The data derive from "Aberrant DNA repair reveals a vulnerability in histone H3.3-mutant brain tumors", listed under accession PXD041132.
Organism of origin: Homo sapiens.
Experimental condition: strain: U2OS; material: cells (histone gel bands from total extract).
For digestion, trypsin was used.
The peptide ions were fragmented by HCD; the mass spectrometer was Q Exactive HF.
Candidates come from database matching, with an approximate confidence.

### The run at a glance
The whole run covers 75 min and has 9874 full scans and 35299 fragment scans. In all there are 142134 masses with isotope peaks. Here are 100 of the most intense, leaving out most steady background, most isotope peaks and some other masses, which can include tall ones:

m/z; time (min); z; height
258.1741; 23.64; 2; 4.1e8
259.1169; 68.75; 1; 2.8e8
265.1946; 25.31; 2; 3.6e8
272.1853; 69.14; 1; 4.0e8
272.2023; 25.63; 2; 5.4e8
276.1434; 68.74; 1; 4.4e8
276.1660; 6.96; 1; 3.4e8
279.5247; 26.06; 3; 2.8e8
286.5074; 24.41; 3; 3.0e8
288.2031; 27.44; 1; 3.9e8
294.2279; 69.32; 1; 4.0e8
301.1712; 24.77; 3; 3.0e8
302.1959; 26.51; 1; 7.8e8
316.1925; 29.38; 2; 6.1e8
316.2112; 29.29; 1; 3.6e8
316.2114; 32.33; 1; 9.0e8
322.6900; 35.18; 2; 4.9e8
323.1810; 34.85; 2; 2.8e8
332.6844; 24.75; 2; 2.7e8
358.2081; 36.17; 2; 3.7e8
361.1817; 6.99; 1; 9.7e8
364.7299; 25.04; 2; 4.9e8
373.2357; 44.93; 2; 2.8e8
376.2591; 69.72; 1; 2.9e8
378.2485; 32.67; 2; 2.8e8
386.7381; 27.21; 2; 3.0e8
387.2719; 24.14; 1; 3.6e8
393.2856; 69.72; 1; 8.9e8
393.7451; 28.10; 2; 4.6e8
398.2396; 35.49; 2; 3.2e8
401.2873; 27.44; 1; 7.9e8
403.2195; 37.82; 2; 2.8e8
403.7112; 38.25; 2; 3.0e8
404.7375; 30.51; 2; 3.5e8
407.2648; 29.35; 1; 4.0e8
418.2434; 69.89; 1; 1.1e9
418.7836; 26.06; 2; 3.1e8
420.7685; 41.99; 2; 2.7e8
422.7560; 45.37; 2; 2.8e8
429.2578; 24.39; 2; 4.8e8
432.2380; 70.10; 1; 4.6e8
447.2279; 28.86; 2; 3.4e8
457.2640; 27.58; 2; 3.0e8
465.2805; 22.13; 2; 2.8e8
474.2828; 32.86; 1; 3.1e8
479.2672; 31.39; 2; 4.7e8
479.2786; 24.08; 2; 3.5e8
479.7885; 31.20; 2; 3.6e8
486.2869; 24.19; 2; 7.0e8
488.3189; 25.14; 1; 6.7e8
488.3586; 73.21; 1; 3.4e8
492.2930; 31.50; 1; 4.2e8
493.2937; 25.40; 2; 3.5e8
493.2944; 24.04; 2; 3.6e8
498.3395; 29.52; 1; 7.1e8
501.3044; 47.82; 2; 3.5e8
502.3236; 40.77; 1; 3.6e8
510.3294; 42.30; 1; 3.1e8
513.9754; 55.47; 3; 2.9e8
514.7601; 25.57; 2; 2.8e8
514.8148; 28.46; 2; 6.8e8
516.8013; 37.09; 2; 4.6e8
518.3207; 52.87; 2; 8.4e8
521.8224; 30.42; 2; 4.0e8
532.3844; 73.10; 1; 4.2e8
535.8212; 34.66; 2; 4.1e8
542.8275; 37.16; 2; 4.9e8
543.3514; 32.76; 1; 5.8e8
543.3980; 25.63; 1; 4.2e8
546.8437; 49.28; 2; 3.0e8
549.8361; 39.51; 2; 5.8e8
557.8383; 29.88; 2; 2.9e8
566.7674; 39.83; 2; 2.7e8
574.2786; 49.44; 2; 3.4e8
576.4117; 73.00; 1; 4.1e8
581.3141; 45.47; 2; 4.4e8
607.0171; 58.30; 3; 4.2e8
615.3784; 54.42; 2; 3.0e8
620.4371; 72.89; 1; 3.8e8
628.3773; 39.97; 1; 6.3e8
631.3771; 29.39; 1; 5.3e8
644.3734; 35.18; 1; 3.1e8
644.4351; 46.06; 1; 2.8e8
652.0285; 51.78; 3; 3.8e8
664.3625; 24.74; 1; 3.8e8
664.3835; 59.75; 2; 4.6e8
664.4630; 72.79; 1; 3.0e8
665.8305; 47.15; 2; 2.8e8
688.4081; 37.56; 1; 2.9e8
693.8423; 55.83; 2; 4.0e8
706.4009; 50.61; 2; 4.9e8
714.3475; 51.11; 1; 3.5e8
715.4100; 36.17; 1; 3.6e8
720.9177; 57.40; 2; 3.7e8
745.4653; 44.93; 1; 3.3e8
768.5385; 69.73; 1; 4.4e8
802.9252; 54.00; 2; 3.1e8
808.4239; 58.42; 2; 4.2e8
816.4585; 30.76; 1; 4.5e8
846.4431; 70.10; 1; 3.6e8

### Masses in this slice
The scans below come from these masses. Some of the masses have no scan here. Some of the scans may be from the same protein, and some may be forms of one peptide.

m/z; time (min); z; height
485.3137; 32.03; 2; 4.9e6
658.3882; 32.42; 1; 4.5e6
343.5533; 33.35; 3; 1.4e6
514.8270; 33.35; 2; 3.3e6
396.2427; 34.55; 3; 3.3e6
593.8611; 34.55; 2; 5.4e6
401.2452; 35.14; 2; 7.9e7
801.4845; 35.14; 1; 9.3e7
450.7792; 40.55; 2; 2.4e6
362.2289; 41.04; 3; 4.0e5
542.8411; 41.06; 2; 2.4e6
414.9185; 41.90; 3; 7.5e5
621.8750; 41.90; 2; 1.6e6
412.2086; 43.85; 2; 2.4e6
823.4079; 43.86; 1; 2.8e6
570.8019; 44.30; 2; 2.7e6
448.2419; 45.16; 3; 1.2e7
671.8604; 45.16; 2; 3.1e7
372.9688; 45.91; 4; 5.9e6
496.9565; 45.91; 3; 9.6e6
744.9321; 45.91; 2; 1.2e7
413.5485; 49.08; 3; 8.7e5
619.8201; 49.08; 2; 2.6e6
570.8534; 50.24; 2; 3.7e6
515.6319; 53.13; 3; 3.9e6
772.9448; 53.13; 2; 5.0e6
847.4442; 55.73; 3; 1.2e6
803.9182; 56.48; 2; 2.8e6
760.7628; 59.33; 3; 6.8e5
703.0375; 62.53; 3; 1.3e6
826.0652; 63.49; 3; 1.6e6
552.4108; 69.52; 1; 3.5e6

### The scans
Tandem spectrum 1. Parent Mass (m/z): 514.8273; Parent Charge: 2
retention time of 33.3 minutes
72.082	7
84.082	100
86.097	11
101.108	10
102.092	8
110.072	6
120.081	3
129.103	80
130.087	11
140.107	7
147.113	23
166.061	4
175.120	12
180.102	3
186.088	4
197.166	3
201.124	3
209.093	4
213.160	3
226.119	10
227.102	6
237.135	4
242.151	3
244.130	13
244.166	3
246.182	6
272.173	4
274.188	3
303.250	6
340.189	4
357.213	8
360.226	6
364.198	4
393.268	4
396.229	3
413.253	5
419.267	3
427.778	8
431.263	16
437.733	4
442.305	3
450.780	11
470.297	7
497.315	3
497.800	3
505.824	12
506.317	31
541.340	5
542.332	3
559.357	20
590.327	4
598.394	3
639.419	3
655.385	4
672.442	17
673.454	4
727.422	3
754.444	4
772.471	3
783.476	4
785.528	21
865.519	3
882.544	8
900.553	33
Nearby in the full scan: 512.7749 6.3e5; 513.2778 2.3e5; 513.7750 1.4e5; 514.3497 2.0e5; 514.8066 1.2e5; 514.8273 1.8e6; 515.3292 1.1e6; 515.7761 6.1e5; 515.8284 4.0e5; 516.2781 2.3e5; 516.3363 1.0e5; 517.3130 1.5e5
Best match: KDLLKANVK (99%)
Protein: Malate dehydrogenase, cytoplasmic (MDH1, P40925)
Fragment assignments: imm(V) at 72.082, imm(K-NH3) at 84.082, imm(L/I) at 86.097, a1 at 101.108, y1-H2O at 129.103, y1-NH3 at 130.087, y1 at 147.113, AN internal at 186.088, b2-H2O at 226.119, b2-NH3 at 227.102, b2 at 244.130, y2 at 246.182, b3-NH3 at 340.189, b3 at 357.213, y3 at 360.226, y7 2+ at 393.268, y4-H2O at 413.253, y4 at 431.263, a4 at 442.305, y8 2+ at 450.780, b4 at 470.297, p-H2O 2+ at 505.824, p-NH3 2+ at 506.317, y5-NH3 at 542.332, y5 at 559.357, b5 at 598.394, y6 at 672.442, b7 at 783.476, y7 at 785.528, b8-NH3 at 865.519, b8 at 882.544, y8 at 900.553

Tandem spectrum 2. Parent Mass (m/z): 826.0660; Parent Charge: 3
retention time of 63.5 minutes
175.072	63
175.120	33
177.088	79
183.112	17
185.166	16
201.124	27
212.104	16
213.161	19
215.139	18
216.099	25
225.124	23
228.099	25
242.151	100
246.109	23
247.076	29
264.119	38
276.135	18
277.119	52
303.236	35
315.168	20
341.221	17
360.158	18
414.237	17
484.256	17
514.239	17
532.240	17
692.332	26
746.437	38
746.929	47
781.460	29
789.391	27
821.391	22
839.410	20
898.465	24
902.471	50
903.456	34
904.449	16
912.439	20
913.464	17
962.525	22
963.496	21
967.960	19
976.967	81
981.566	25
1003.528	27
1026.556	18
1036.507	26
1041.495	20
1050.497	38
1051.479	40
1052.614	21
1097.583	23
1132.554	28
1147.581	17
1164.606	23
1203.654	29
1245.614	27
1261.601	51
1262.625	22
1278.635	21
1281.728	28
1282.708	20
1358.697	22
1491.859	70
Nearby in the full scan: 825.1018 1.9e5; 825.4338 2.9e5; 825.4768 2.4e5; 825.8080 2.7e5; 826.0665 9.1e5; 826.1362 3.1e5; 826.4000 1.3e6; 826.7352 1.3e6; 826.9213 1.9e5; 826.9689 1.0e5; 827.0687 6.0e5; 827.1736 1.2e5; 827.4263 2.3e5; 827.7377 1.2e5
Best match: MDLTAKELTEEKESAFEFLSSA (99%)
Protein: Malate dehydrogenase, cytoplasmic (MDH1, P40925)
Fragment assignments: y2 at 177.088, y3-H2O at 246.109, b2 at 247.076, y3 at 264.119, b3 at 360.158, b5-H2O at 514.239, b5 at 532.240, b7 at 789.391, b8 at 902.471, b16 2+ at 912.439, b17-H2O 2+ at 967.960, b17 2+ at 976.967, b9 at 1003.528, b18-H2O 2+ at 1041.495, b18 2+ at 1050.497, b10 at 1132.554, b11 at 1261.601

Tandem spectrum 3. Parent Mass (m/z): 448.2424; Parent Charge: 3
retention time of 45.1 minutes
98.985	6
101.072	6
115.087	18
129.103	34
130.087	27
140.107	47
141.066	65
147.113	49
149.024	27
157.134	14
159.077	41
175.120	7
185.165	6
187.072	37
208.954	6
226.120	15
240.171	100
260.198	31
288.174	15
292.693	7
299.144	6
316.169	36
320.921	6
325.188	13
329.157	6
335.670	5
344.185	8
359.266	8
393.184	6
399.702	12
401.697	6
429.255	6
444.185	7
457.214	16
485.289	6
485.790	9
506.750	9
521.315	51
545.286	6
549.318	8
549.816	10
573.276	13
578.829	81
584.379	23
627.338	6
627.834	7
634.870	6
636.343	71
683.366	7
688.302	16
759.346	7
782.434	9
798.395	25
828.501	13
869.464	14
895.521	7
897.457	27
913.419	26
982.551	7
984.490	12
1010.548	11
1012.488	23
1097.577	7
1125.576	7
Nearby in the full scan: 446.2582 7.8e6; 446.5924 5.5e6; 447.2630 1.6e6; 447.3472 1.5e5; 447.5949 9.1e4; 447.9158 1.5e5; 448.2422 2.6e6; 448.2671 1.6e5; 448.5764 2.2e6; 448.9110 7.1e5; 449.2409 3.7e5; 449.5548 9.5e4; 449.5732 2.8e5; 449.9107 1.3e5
Best match: ADDGRPFPQVIK (99%)
Protein: Fructose-bisphosphate aldolase A (ALDOA, P04075)
Fragment assignments: imm(Q) at 101.072, y1-H2O at 129.103, y1-NH3 at 130.087, y1 at 147.113, a2 at 159.077, b2 at 187.072, y2 at 260.198, y5 2+ at 292.693, PQV internal at 325.188, DGR internal at 329.157, y3 at 359.266, DDGR internal at 444.185, y9 2+ at 521.315, y10 2+ at 578.829, y5 at 584.379, y11-H2O 2+ at 627.338, y11-NH3 2+ at 627.834, y11 2+ at 636.343, b7 at 759.346, y7 at 828.501

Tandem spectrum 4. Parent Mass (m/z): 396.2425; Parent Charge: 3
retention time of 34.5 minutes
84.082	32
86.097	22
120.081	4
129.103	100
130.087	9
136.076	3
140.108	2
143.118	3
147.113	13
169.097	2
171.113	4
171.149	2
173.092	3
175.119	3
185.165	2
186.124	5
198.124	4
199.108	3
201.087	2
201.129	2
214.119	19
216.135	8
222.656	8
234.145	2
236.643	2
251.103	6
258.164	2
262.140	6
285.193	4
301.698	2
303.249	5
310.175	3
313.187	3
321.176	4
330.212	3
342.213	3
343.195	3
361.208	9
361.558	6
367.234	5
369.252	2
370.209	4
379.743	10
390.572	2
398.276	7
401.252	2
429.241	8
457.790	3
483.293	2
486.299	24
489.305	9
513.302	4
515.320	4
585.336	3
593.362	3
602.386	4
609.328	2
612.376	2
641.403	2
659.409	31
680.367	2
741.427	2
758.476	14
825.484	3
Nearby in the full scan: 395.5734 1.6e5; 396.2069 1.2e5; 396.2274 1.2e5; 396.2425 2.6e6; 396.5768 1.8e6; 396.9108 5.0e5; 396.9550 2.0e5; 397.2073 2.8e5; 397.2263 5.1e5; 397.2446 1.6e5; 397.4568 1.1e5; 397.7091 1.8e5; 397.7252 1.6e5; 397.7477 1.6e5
Best match: SKGGVVGIKVDK (99%)
Protein: Fructose-bisphosphate aldolase A (ALDOA, P04075)
Fragment assignments: imm(K-NH3) at 84.082, imm(L/I) at 86.097, y1-H2O at 129.103, y1-NH3 at 130.087, GI-CO internal at 143.118, y1 at 147.113, GI internal at 171.113, KG internal at 186.124, b2-H2O at 198.124, b2-NH3 at 199.108, GGV internal at 214.119, b2 at 216.135, y4-NH3 2+ at 236.643, y2 at 262.140, y5 2+ at 301.698, GGVV internal at 313.187, y6 2+ at 330.212, KGGV internal at 342.213, y3-H2O at 343.195, y3 at 361.208, y11 3+ at 367.234, VVGI internal at 369.252, y7 2+ at 379.743, p-NH3 3+ at 390.572, VGIK internal at 398.276, y9 2+ at 457.790, y10 2+ at 486.299, y4 at 489.305, b7 at 585.336, y5 at 602.386, y6-H2O at 641.403, y6 at 659.409, y7 at 758.476

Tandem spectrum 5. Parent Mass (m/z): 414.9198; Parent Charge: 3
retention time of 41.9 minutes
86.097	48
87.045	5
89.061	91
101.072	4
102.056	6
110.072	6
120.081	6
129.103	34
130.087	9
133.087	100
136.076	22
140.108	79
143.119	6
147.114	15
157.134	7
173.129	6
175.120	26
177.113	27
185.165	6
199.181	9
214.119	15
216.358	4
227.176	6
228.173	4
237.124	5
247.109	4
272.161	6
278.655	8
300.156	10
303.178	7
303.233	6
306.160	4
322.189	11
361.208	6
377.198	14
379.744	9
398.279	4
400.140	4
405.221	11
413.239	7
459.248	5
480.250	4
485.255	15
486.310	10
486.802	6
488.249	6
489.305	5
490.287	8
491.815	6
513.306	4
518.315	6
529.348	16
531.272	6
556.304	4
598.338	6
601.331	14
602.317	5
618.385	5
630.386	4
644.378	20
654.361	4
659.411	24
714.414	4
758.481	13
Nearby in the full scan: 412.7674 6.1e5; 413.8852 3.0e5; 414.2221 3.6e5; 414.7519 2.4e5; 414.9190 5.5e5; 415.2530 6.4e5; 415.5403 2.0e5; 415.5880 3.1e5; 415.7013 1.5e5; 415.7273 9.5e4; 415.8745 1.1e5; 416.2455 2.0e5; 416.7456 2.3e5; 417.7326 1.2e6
Compared with scan 4, the neutral mass is about 56.03 Da heavier. Recurring here: that scan's y1, y3, y4, y6, y7 and y7 2+. Shifted by that mass: scan 4's b2 to 272.161.
Best match: SK(prop)GGVVGIKVDK (75%)
Protein: Fructose-bisphosphate aldolase A (ALDOA, P04075), if the peptide is right
Fragment assignments: imm(L/I) at 86.097, y1-H2O at 129.103, y1-NH3 at 130.087, y1 at 147.114, b2 at 272.161, y3 at 361.208, y7 2+ at 379.744, y4 at 489.305, y6 at 659.411, y7 at 758.481

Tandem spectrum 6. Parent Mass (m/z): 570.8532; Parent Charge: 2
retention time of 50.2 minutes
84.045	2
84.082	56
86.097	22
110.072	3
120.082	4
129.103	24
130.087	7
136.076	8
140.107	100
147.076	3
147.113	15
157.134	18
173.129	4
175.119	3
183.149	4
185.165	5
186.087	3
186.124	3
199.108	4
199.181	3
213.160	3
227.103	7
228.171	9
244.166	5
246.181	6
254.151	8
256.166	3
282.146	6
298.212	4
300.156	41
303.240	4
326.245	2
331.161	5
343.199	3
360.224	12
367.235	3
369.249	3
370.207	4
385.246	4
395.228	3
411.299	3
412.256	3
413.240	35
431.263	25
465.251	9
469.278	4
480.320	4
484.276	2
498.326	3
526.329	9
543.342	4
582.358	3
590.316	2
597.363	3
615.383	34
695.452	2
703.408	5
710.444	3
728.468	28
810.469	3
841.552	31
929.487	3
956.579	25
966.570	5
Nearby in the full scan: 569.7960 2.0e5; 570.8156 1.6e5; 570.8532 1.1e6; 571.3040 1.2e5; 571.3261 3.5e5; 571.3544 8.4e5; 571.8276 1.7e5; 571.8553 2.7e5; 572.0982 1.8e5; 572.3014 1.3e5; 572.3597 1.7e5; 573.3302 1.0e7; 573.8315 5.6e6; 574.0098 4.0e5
Compared with scan 1, the neutral mass is about 112.05 Da heavier. Recurring here: scan 1's y1, y2, y3 and y4. Shifted by that mass: that scan's b5 to 710.444.
Best match: K(prop)DLLK(prop)ANVK (85%)
Protein: Malate dehydrogenase, cytoplasmic (MDH1, P40925)
Fragment assignments: imm(K-NH3) at 84.082, imm(L/I) at 86.097, y1-H2O at 129.103, y1-NH3 at 130.087, y1 at 147.113, a1 at 157.134, AN internal at 186.087, y2-H2O at 228.171, y2 at 246.181, K(prop)A internal at 256.166, b2-H2O at 282.146, LK(prop) internal at 298.212, b2 at 300.156, y3-NH3 at 343.199, y3 at 360.224, LK(prop)A internal at 369.249, K(prop)AN internal at 370.207, a3 at 385.246, b3-H2O at 395.228, LLK(prop) internal at 411.299, b3 at 413.240, y4 at 431.263, K(prop)ANV internal at 469.278, a4 at 498.326, b4 at 526.329, y5 at 615.383, b5 at 710.444, y6 at 728.468, y7 at 841.552, y8 at 956.579

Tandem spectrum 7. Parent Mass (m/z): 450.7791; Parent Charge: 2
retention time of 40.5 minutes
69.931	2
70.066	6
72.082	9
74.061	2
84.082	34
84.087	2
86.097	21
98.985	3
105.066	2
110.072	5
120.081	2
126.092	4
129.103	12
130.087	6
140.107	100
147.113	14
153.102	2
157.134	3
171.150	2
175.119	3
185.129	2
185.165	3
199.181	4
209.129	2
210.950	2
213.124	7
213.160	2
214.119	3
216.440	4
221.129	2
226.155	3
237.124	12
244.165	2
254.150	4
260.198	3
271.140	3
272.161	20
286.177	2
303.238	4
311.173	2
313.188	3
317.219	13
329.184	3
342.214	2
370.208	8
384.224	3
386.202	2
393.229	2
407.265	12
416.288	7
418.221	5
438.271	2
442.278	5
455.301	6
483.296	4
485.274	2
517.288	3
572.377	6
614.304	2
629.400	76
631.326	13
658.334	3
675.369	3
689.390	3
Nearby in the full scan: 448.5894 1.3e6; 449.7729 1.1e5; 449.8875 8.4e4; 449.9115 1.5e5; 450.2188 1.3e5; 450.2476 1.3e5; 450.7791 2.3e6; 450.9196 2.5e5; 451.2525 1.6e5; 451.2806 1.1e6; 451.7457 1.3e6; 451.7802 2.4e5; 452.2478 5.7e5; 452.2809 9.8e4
Best match: SK(prop)GGVVGIK (90%)
Protein: Fructose-bisphosphate aldolase A (ALDOA, P04075)
Fragment assignments: imm(V) at 72.082, imm(K-NH3) at 84.082, imm(L/I) at 86.097, y1-H2O at 129.103, y1-NH3 at 130.087, y1 at 147.113, GGV internal at 214.119, a2 at 244.165, b2-H2O at 254.150, y2 at 260.198, b2 at 272.161, b3-H2O at 311.173, GGVV internal at 313.188, y3 at 317.219, b3 at 329.184, b4 at 386.202, y8 2+ at 407.265, y4 at 416.288, b5 at 485.274, y6 at 572.377, y7 at 629.400

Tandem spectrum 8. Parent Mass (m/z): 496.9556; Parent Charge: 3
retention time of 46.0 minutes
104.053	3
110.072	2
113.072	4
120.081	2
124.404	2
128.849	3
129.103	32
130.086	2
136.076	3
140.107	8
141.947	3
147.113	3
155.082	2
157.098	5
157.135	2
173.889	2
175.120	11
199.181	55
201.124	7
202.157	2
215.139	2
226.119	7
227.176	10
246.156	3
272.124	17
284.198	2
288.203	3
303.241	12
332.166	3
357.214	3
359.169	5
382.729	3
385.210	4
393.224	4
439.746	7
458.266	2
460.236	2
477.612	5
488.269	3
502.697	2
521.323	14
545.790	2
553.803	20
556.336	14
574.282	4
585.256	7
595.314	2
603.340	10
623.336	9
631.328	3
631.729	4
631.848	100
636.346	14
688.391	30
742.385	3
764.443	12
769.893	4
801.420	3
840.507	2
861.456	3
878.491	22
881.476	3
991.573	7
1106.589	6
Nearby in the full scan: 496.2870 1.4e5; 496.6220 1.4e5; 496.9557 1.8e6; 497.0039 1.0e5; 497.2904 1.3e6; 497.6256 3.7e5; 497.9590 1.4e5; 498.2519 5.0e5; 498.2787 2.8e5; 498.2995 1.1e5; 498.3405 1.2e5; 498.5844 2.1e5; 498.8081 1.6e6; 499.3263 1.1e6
Best match: IIGVDINKDKFAR (99%)
Protein: Alcohol dehydrogenase class-3 (ADH5, P11766)
Fragment assignments: imm(F) at 120.081, GV-CO internal at 129.103, GV internal at 157.098, y1 at 175.120, a2 at 199.181, b2 at 227.176, y2 at 246.156, GVD internal at 272.124, b3 at 284.198, y6 2+ at 382.729, IGVD internal at 385.210, y3 at 393.224, y7 2+ at 439.746, y4 at 521.323, y9 2+ at 553.803, y10 2+ at 603.340, y11-NH3 2+ at 623.336, y11 2+ at 631.848, y5 at 636.346, y12 2+ at 688.391, y6 at 764.443, y7-NH3 at 861.456, y7 at 878.491, y8 at 991.573, y9 at 1106.589

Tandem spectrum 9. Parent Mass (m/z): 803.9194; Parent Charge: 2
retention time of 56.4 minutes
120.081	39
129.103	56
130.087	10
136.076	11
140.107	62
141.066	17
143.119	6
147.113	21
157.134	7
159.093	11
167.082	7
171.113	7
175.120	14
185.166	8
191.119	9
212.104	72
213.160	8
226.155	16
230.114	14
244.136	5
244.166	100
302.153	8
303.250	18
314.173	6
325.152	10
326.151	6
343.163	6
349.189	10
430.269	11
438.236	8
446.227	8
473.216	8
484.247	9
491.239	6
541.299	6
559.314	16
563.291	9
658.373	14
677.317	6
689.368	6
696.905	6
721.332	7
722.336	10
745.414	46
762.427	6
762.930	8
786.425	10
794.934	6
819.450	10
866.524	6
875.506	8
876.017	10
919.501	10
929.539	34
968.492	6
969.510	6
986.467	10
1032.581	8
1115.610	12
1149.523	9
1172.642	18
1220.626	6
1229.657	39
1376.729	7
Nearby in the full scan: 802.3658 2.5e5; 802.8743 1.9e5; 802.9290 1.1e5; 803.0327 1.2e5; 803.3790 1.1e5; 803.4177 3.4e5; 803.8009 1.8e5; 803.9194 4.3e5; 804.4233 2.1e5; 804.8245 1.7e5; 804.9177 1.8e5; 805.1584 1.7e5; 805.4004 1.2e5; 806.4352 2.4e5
Best match: GTAFGGWK(prop)SVESVPK via the M+1 peak (90%)
Protein: Alcohol dehydrogenase class-3 (ADH5, P11766)
Fragment assignments: imm(F) at 120.081, y1-H2O at 129.103, y1-NH3 at 130.087, b2-H2O at 141.066, y1 at 147.113, imm(W) at 159.093, b3-H2O at 212.104, y2-H2O at 226.155, b3 at 230.114, y2 at 244.166, y4 at 430.269, b6-H2O at 473.216, y5-H2O at 541.299, y5 at 559.314, y6 at 658.373, b7 at 677.317, y7 at 745.414, y8 at 929.539, y9 at 1115.610, y10 at 1172.642, y11 at 1229.657, y12 at 1376.729

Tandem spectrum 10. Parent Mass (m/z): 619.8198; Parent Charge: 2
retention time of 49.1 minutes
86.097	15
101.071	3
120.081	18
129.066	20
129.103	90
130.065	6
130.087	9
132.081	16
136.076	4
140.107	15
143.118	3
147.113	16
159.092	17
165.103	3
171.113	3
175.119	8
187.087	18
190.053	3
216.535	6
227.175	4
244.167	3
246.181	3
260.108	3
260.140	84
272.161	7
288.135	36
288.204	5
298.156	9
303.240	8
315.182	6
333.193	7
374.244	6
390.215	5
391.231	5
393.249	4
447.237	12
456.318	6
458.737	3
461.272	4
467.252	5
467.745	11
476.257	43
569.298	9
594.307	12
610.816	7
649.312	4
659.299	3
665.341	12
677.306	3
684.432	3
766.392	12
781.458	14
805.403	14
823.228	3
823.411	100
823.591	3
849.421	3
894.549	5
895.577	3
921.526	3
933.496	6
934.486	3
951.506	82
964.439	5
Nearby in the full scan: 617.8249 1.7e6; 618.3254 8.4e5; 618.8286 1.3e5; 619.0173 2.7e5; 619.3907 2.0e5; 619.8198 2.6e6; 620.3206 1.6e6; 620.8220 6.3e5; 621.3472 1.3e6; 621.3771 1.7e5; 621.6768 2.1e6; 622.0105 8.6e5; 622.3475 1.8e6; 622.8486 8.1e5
Best match: TWKGTAFGGWK (99%)
Protein: Alcohol dehydrogenase class-3 (ADH5, P11766)
Fragment assignments: imm(F) at 120.081, y1-H2O at 129.103, y1-NH3 at 130.087, y1 at 147.113, imm(W) at 159.092, a2 at 260.140, b2 at 288.135, y2-H2O at 315.182, y2 at 333.193, y3 at 390.215, y4 at 447.237, y9-H2O 2+ at 467.252, y9-NH3 2+ at 467.745, y9 2+ at 476.257, y10 2+ at 569.298, y5 at 594.307, p-H2O 2+ at 610.816, y6 at 665.341, y7 at 766.392, y8-H2O at 805.403, y8 at 823.411, b8 at 849.421, y9-H2O at 933.496, y9-NH3 at 934.486, y9 at 951.506

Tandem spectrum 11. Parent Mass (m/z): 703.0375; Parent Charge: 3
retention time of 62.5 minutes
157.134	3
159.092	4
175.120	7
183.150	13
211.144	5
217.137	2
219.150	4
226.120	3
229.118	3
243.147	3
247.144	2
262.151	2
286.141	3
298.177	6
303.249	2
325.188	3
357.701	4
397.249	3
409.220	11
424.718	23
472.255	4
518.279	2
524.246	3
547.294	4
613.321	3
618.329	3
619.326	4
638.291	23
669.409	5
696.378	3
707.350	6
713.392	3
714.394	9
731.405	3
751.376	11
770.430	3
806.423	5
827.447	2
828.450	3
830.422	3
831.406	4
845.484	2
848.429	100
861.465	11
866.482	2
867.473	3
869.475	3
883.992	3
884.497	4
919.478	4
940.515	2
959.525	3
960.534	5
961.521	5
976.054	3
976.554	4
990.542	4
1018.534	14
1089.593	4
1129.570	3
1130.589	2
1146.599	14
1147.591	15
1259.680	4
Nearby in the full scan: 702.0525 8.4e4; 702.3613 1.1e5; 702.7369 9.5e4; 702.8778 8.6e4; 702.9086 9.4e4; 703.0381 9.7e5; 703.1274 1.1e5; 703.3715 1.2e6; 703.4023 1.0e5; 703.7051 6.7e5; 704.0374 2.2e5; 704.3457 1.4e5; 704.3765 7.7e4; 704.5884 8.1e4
Best match: NKTWK(prop)FVEGLPINDFSR (90%)
Protein: Malate dehydrogenase, cytoplasmic (MDH1, P40925)
Fragment assignments: imm(W) at 159.092, y1 at 175.120, LP-CO internal at 183.150, LP internal at 211.144, FV-CO internal at 219.150, b2-NH3 at 226.120, VE internal at 229.118, b2 at 243.147, FV internal at 247.144, y2 at 262.151, VEG internal at 286.141, PIN internal at 325.188, b5 2+ at 357.701, y3 at 409.220, y7 2+ at 424.718, b7-NH3 2+ at 472.255, WK(prop)F internal at 518.279, y4 at 524.246, TWK(prop)F internal at 619.326, y5 at 638.291, b5-H2O at 696.378, b5 at 714.394, y6 at 751.376, y7-H2O at 830.422, y7-NH3 at 831.406, y7 at 848.429, b6 at 861.465, b7 at 960.534, y8 at 961.521, y9 at 1018.534, b9-NH3 at 1129.570, b9 at 1146.599, b10 at 1259.680

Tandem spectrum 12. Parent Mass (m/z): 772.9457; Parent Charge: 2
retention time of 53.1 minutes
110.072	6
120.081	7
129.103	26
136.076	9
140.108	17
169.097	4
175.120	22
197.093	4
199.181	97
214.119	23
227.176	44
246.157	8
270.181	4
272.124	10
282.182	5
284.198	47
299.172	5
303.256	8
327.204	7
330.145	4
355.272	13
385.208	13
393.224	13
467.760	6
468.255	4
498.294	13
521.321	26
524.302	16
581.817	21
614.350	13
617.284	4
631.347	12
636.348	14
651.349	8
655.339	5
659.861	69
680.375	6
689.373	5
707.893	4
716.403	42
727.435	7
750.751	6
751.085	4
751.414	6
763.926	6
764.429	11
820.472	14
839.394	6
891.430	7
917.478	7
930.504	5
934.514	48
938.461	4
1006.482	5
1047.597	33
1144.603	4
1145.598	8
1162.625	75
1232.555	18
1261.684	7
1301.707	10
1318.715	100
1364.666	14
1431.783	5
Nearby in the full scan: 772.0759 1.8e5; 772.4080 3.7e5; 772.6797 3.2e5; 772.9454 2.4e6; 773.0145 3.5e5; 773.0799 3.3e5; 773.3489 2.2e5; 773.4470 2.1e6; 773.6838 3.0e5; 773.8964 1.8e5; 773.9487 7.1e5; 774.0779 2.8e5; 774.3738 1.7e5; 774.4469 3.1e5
Relative to scan 8, this peptide measures about 56.03 Da heavier. Shared peaks include that scan's b2, b3, y1, y2, y3, y4 and y5. Shifted by that mass, divided by the ion's charge: that scan's y6 to 820.472, y7 to 934.514, y7 2+ to 467.760, y8 to 1047.597, y9 to 1162.625.
Best match: IIGVDINK(prop)DKFAR (90%)
Protein: Alcohol dehydrogenase class-3 (ADH5, P11766)
Fragment assignments: imm(F) at 120.081, y1 at 175.120, a2 at 199.181, b2 at 227.176, y2 at 246.157, IGV internal at 270.181, GVD internal at 272.124, b3 at 284.198, NK(prop) internal at 299.172, IGVD internal at 385.208, y3 at 393.224, y7 2+ at 467.760, b5 at 498.294, y4 at 521.321, y8 2+ at 524.302, y9 2+ at 581.817, y10 2+ at 631.347, y5 at 636.348, y11-NH3 2+ at 651.349, y11 2+ at 659.861, y12-NH3 2+ at 707.893, y12 2+ at 716.403, p-NH3 2+ at 764.429, y6 at 820.472, y7-NH3 at 917.478, y7 at 934.514, y8 at 1047.597, y9-NH3 at 1145.598, y9 at 1162.625, y10 at 1261.684, y11 at 1318.715

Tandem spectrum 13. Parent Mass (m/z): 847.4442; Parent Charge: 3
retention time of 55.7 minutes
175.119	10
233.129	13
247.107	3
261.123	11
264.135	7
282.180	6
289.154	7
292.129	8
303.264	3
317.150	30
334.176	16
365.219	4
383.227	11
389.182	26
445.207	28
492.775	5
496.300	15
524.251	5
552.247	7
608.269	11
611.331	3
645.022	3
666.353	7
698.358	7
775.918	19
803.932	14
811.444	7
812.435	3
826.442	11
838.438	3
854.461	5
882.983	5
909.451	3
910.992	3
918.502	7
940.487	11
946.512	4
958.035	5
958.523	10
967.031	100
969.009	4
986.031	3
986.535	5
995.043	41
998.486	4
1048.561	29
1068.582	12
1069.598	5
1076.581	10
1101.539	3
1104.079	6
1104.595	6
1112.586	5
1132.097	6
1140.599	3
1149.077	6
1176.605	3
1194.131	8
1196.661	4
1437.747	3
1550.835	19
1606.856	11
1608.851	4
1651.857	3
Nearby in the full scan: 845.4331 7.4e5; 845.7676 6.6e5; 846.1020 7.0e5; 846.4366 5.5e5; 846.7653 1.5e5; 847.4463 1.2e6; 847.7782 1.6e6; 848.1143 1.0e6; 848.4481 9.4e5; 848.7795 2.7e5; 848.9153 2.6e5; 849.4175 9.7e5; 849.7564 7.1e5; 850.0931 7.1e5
Best match: unassigned

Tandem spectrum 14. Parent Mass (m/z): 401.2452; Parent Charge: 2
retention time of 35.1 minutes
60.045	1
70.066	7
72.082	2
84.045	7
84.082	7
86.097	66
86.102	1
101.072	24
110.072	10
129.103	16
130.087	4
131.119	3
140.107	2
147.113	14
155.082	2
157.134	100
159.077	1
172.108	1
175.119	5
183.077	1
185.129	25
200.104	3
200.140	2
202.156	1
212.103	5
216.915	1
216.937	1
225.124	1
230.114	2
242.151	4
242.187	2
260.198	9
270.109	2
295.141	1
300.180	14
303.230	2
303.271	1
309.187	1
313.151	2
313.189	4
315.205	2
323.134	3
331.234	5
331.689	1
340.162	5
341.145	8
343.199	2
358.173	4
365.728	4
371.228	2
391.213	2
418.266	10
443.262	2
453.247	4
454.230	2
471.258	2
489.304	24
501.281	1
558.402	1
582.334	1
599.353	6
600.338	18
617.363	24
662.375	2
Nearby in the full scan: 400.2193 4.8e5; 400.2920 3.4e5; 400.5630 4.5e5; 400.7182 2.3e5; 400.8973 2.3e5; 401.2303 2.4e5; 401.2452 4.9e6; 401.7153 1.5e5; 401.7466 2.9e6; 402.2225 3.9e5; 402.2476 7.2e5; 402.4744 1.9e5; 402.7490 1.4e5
Best match: ALQASALK (98%)
Protein: Fructose-bisphosphate aldolase A (ALDOA, P04075)
Fragment assignments: imm(S) at 60.045, imm(Q-NH3) at 84.045, imm(K-NH3) at 84.082, imm(L/I) at 86.097, imm(Q) at 101.072, y1-H2O at 129.103, y1-NH3 at 130.087, y1 at 147.113, a2 at 157.134, AS internal at 159.077, QA-CO internal at 172.108, b2 at 185.129, QA internal at 200.104, ASA-H2O internal at 212.103, ASA internal at 230.114, LQ internal at 242.151, y2-H2O at 242.187, y2 at 260.198, y6-H2O 2+ at 300.180, y6 2+ at 309.187, b3 at 313.189, y3 at 331.234, ASAL internal at 343.199, QASA internal at 358.173, y7 2+ at 365.728, y4 at 418.266, a5 at 443.262, b5-H2O at 453.247, b5-NH3 at 454.230, b5 at 471.258, y5 at 489.304, y6-H2O at 599.353, y6-NH3 at 600.338, y6 at 617.363

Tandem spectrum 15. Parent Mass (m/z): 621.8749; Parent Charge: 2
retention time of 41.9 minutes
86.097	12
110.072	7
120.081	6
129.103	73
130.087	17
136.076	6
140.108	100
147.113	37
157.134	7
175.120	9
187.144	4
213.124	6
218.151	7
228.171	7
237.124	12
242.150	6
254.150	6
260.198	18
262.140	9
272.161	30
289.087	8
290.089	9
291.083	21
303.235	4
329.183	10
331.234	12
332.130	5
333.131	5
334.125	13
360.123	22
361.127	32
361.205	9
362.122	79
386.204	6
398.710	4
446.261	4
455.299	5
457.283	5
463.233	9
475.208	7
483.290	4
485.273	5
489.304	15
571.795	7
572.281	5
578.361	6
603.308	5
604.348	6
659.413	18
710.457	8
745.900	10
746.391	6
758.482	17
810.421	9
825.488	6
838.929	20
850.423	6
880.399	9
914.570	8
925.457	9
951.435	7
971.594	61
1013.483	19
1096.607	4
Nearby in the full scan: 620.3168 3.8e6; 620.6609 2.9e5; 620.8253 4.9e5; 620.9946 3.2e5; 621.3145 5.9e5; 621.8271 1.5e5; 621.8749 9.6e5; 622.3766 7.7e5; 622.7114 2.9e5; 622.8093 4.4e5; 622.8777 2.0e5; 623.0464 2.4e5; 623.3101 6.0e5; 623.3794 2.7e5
Against scan 4, this peptide measures about 56.03 Da heavier. The peaks in common include scan 4's y1, y2, y4, y6 and y7. Shifted by that mass: scan 4's b2 to 272.161.
Best match: SK(prop)GGVVGIKVDK (90%)
Protein: Fructose-bisphosphate aldolase A (ALDOA, P04075)
Fragment assignments: imm(L/I) at 86.097, y1-H2O at 129.103, y1-NH3 at 130.087, y1 at 147.113, b2-H2O at 254.150, y2 at 262.140, b2 at 272.161, b3 at 329.183, b4 at 386.204, b5 at 485.273, y4 at 489.304, y11 2+ at 578.361, y6 at 659.413, y7 at 758.482, y9 at 914.570, y10 at 971.594

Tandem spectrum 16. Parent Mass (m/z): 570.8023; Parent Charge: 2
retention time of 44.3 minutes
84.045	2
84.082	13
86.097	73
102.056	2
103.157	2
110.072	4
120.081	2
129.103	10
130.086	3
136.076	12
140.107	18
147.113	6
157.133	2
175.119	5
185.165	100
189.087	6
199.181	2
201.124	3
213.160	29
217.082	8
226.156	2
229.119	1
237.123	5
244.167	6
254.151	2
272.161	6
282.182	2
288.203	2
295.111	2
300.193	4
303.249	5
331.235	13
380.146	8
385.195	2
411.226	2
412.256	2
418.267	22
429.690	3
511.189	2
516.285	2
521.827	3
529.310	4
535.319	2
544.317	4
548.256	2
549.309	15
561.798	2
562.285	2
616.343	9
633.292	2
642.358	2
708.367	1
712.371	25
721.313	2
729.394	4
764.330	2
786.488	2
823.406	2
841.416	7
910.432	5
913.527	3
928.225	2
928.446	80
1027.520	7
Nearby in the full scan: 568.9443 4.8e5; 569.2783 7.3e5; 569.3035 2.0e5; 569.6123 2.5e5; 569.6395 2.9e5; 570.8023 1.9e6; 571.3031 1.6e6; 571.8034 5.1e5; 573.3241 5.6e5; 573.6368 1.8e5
Best match: LVSEYMSK(prop)K (90%)
Protein: Alcohol dehydrogenase class-3 (ADH5, P11766)
Fragment assignments: imm(E-H2O) at 84.045, imm(K-NH3) at 84.082, imm(L/I) at 86.097, imm(E) at 102.056, y1-H2O at 129.103, y1-NH3 at 130.086, imm(Y) at 136.076, y1 at 147.113, a2 at 185.165, SE-CO internal at 189.087, b2 at 213.160, SE internal at 217.082, SK(prop)-CO internal at 244.167, SK(prop)-H2O internal at 254.151, SK(prop) internal at 272.161, b3-H2O at 282.182, YM internal at 295.111, b3 at 300.193, y2 at 331.235, SEY internal at 380.146, b4-H2O at 411.226, y3 at 418.267, SEYM internal at 511.189, y4 at 549.309, p-H2O 2+ at 561.798, p-NH3 2+ at 562.285, y5 at 712.371, y6-H2O at 823.406, y6 at 841.416, y7-H2O at 910.432, y7 at 928.446, y8 at 1027.520

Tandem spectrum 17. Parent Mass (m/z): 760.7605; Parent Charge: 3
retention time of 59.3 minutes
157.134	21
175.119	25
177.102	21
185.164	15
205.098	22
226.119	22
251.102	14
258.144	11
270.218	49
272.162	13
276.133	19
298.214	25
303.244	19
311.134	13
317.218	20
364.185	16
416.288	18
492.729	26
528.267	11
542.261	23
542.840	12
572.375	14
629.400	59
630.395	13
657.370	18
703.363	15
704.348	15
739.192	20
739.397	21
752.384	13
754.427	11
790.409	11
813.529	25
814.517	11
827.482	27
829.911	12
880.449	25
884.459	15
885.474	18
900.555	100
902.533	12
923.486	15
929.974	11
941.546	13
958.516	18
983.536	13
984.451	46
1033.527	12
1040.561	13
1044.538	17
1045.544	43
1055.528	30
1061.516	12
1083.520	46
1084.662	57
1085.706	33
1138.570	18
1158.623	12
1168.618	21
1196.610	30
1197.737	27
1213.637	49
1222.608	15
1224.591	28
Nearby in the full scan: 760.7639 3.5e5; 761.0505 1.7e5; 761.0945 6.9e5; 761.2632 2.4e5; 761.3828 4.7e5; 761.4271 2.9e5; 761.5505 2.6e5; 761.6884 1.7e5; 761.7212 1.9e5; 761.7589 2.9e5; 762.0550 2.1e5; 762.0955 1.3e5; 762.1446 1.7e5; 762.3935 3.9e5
Best match: ADDGRPFPQVIK(prop)SK(prop)GGVVGIK (40%)
Protein: Fructose-bisphosphate aldolase A (ALDOA, P04075), if the peptide is right
Fragment assignments: y3 at 317.218, y4 at 416.288, b9 2+ at 492.729, b10 2+ at 542.261, y10 2+ at 542.840, y6 at 572.375, y7 at 629.400, y8 at 813.529, y9 at 900.555, b9 at 984.451, a10 at 1055.528, b10 at 1083.520, y10 at 1084.662, b11 at 1196.610, y11 at 1197.737

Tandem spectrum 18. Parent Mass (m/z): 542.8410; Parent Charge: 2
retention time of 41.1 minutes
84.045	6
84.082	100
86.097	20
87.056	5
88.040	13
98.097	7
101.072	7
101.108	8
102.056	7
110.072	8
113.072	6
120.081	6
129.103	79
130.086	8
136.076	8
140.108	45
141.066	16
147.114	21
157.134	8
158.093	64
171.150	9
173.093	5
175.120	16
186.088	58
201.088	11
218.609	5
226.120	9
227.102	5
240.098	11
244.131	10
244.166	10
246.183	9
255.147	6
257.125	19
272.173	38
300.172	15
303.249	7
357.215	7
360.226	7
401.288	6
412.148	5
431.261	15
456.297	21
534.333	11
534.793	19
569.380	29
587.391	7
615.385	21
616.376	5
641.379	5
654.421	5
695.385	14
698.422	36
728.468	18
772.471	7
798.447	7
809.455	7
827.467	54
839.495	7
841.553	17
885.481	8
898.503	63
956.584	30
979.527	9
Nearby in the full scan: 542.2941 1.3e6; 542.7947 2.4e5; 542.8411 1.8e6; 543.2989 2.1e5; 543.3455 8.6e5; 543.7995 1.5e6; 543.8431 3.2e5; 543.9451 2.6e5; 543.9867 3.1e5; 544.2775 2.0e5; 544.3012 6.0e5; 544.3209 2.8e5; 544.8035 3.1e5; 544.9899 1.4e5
Relative to scan 6, this peptide measures about 56.02 Da lighter. Shared peaks include scan 6's y1, y2, y3, y4, y5, y6, y7 and y8. Moved by the same mass: scan 6's b2 to 244.131, b3 to 357.215, b5 to 654.421.
Best match: KDLLK(prop)ANVK (90%)
Protein: Malate dehydrogenase, cytoplasmic (MDH1, P40925)
Fragment assignments: imm(K-NH3) at 84.082, imm(L/I) at 86.097, imm(N) at 87.056, imm(D) at 88.040, a1 at 101.108, y1-H2O at 129.103, y1-NH3 at 130.086, y1 at 147.114, b2-H2O at 226.120, b2-NH3 at 227.102, b2 at 244.131, y2 at 246.183, b3 at 357.215, y3 at 360.226, y4 at 431.261, p-NH3 2+ at 534.333, y5 at 615.385, b5 at 654.421, y6 at 728.468, b7 at 839.495, y7 at 841.553, y8 at 956.584

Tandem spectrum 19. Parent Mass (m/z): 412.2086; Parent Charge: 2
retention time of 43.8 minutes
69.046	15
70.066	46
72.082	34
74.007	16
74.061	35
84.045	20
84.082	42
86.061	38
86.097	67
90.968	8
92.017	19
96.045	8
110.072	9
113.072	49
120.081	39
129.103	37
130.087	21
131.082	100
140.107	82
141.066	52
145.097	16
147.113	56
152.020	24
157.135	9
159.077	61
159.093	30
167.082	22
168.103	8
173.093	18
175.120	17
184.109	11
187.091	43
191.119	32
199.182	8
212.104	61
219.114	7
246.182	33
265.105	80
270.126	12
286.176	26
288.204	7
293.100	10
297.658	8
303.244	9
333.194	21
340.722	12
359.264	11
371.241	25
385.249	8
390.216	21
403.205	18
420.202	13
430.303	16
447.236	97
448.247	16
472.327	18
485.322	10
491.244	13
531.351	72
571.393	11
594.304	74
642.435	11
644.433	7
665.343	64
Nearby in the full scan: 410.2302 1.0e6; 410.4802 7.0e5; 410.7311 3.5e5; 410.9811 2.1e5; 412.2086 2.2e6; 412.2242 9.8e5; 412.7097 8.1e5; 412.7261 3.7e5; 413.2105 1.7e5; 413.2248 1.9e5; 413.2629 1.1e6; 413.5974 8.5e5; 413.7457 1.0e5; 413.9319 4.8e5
Compared with scan 10, this peptide measures about 415.22 Da lighter. Recurring here: scan 10's y1, y2, y3, y4, y5 and y6.
Best match: GTAFGGWK (99%)
Protein: Alcohol dehydrogenase class-3 (ADH5, P11766)
Fragment assignments: imm(T) at 74.061, imm(K-NH3) at 84.082, imm(F) at 120.081, y1-H2O at 129.103, y1-NH3 at 130.087, a2 at 131.082, b2-H2O at 141.066, y1 at 147.113, b2 at 159.077, imm(W) at 159.093, b3-H2O at 212.104, y5 2+ at 297.658, y2 at 333.194, y3 at 390.216, p-H2O 2+ at 403.205, y4 at 447.236, y5 at 594.304, y6 at 665.343

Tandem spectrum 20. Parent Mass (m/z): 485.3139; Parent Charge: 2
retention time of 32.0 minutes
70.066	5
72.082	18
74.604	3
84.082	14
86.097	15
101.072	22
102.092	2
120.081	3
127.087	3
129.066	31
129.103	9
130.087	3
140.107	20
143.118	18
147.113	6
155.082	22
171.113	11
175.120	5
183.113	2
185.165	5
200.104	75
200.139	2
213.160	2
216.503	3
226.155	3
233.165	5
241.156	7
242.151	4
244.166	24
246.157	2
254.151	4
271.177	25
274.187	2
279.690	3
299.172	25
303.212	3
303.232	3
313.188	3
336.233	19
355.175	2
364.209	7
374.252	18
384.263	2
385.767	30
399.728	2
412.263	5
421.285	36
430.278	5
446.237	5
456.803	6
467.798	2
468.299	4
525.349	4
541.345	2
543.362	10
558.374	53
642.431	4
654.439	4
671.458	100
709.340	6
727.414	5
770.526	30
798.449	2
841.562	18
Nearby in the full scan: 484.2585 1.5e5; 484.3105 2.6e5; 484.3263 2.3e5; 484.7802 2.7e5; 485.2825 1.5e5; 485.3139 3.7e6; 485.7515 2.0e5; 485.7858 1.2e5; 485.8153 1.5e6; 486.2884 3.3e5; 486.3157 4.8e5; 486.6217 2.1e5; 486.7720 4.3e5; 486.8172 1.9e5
Best match: GAAVIK(prop)ARK (90%)
Protein: Malate dehydrogenase, cytoplasmic (MDH1, P40925)
Fragment assignments: imm(V) at 72.082, imm(K-NH3) at 84.082, imm(L/I) at 86.097, a2 at 101.072, b2 at 129.066, y1-H2O at 129.103, y1-NH3 at 130.087, AV-CO internal at 143.118, y1 at 147.113, AV internal at 171.113, VI-CO internal at 185.165, b3 at 200.104, VI internal at 213.160, AAV internal at 242.151, y4-NH3 2+ at 271.177, y4 2+ at 279.690, b4 at 299.172, y2 at 303.212, y5 2+ at 336.233, y3 at 374.252, y6 2+ at 385.767, y7 2+ at 421.285, y8 2+ at 456.803, IK(prop)AR internal at 525.349, y4-NH3 at 541.345, y4 at 558.374, y5 at 671.458, y6 at 770.526, y7 at 841.562

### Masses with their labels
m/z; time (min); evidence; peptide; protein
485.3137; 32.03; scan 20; GAAVIK(prop)ARK; MDH1
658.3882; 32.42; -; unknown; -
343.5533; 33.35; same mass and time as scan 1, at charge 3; KDLLKANVK; MDH1
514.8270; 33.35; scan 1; KDLLKANVK; MDH1
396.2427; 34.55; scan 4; SKGGVVGIKVDK; ALDOA
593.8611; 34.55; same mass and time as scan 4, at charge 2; SKGGVVGIKVDK; ALDOA
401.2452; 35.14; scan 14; ALQASALK; ALDOA
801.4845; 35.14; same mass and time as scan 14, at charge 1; ALQASALK; ALDOA
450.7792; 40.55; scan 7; SK(prop)GGVVGIK; ALDOA
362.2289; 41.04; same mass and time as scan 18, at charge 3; KDLLK(prop)ANVK; MDH1
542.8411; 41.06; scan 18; KDLLK(prop)ANVK; MDH1
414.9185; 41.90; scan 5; SK(prop)GGVVGIKVDK (uncertain); ALDOA, if the peptide is right
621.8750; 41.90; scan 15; SK(prop)GGVVGIKVDK; ALDOA
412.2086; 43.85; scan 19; GTAFGGWK; ADH5
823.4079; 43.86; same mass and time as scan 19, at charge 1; GTAFGGWK; ADH5
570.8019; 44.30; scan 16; LVSEYMSK(prop)K; ADH5
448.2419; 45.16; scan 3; ADDGRPFPQVIK; ALDOA
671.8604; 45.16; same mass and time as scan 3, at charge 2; ADDGRPFPQVIK; ALDOA
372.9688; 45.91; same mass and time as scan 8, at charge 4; IIGVDINKDKFAR; ADH5
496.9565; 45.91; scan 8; IIGVDINKDKFAR; ADH5
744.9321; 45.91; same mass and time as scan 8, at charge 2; IIGVDINKDKFAR; ADH5
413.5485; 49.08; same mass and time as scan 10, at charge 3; TWKGTAFGGWK; ADH5
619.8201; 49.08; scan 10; TWKGTAFGGWK; ADH5
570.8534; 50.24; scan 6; K(prop)DLLK(prop)ANVK; MDH1
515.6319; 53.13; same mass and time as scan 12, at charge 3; IIGVDINK(prop)DKFAR; ADH5
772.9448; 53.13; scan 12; IIGVDINK(prop)DKFAR; ADH5
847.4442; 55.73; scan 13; unknown; -
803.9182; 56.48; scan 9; GTAFGGWK(prop)SVESVPK via the M+1 peak; ADH5
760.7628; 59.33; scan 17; ADDGRPFPQVIK(prop)SK(prop)GGVVGIK (only a guess); ALDOA, if the peptide is right
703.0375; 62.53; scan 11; NKTWK(prop)FVEGLPINDFSR; MDH1
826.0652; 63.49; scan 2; MDLTAKELTEEKESAFEFLSSA; MDH1
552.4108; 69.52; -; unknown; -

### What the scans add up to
- Scans 1, 2, 6, 11, 18 and 20: 4 peptides of Malate dehydrogenase, cytoplasmic (MDH1, P40925). These scans cover residues 99-107, 231-239, 294-310 and 313-334 of its 334 residues.
- Scans 3, 4, 7, 14 and 15: 4 peptides of Fructose-bisphosphate aldolase A (ALDOA, P04075). These scans cover residues 88-111 and 305-312 of its 364 residues. Scans 5 and 17 may belong here too.
- Scans 8, 9, 10, 12, 16 and 19: 5 peptides of Alcohol dehydrogenase class-3 (ADH5, P11766). These scans cover residues 219-231 and 313-339 of its 374 residues.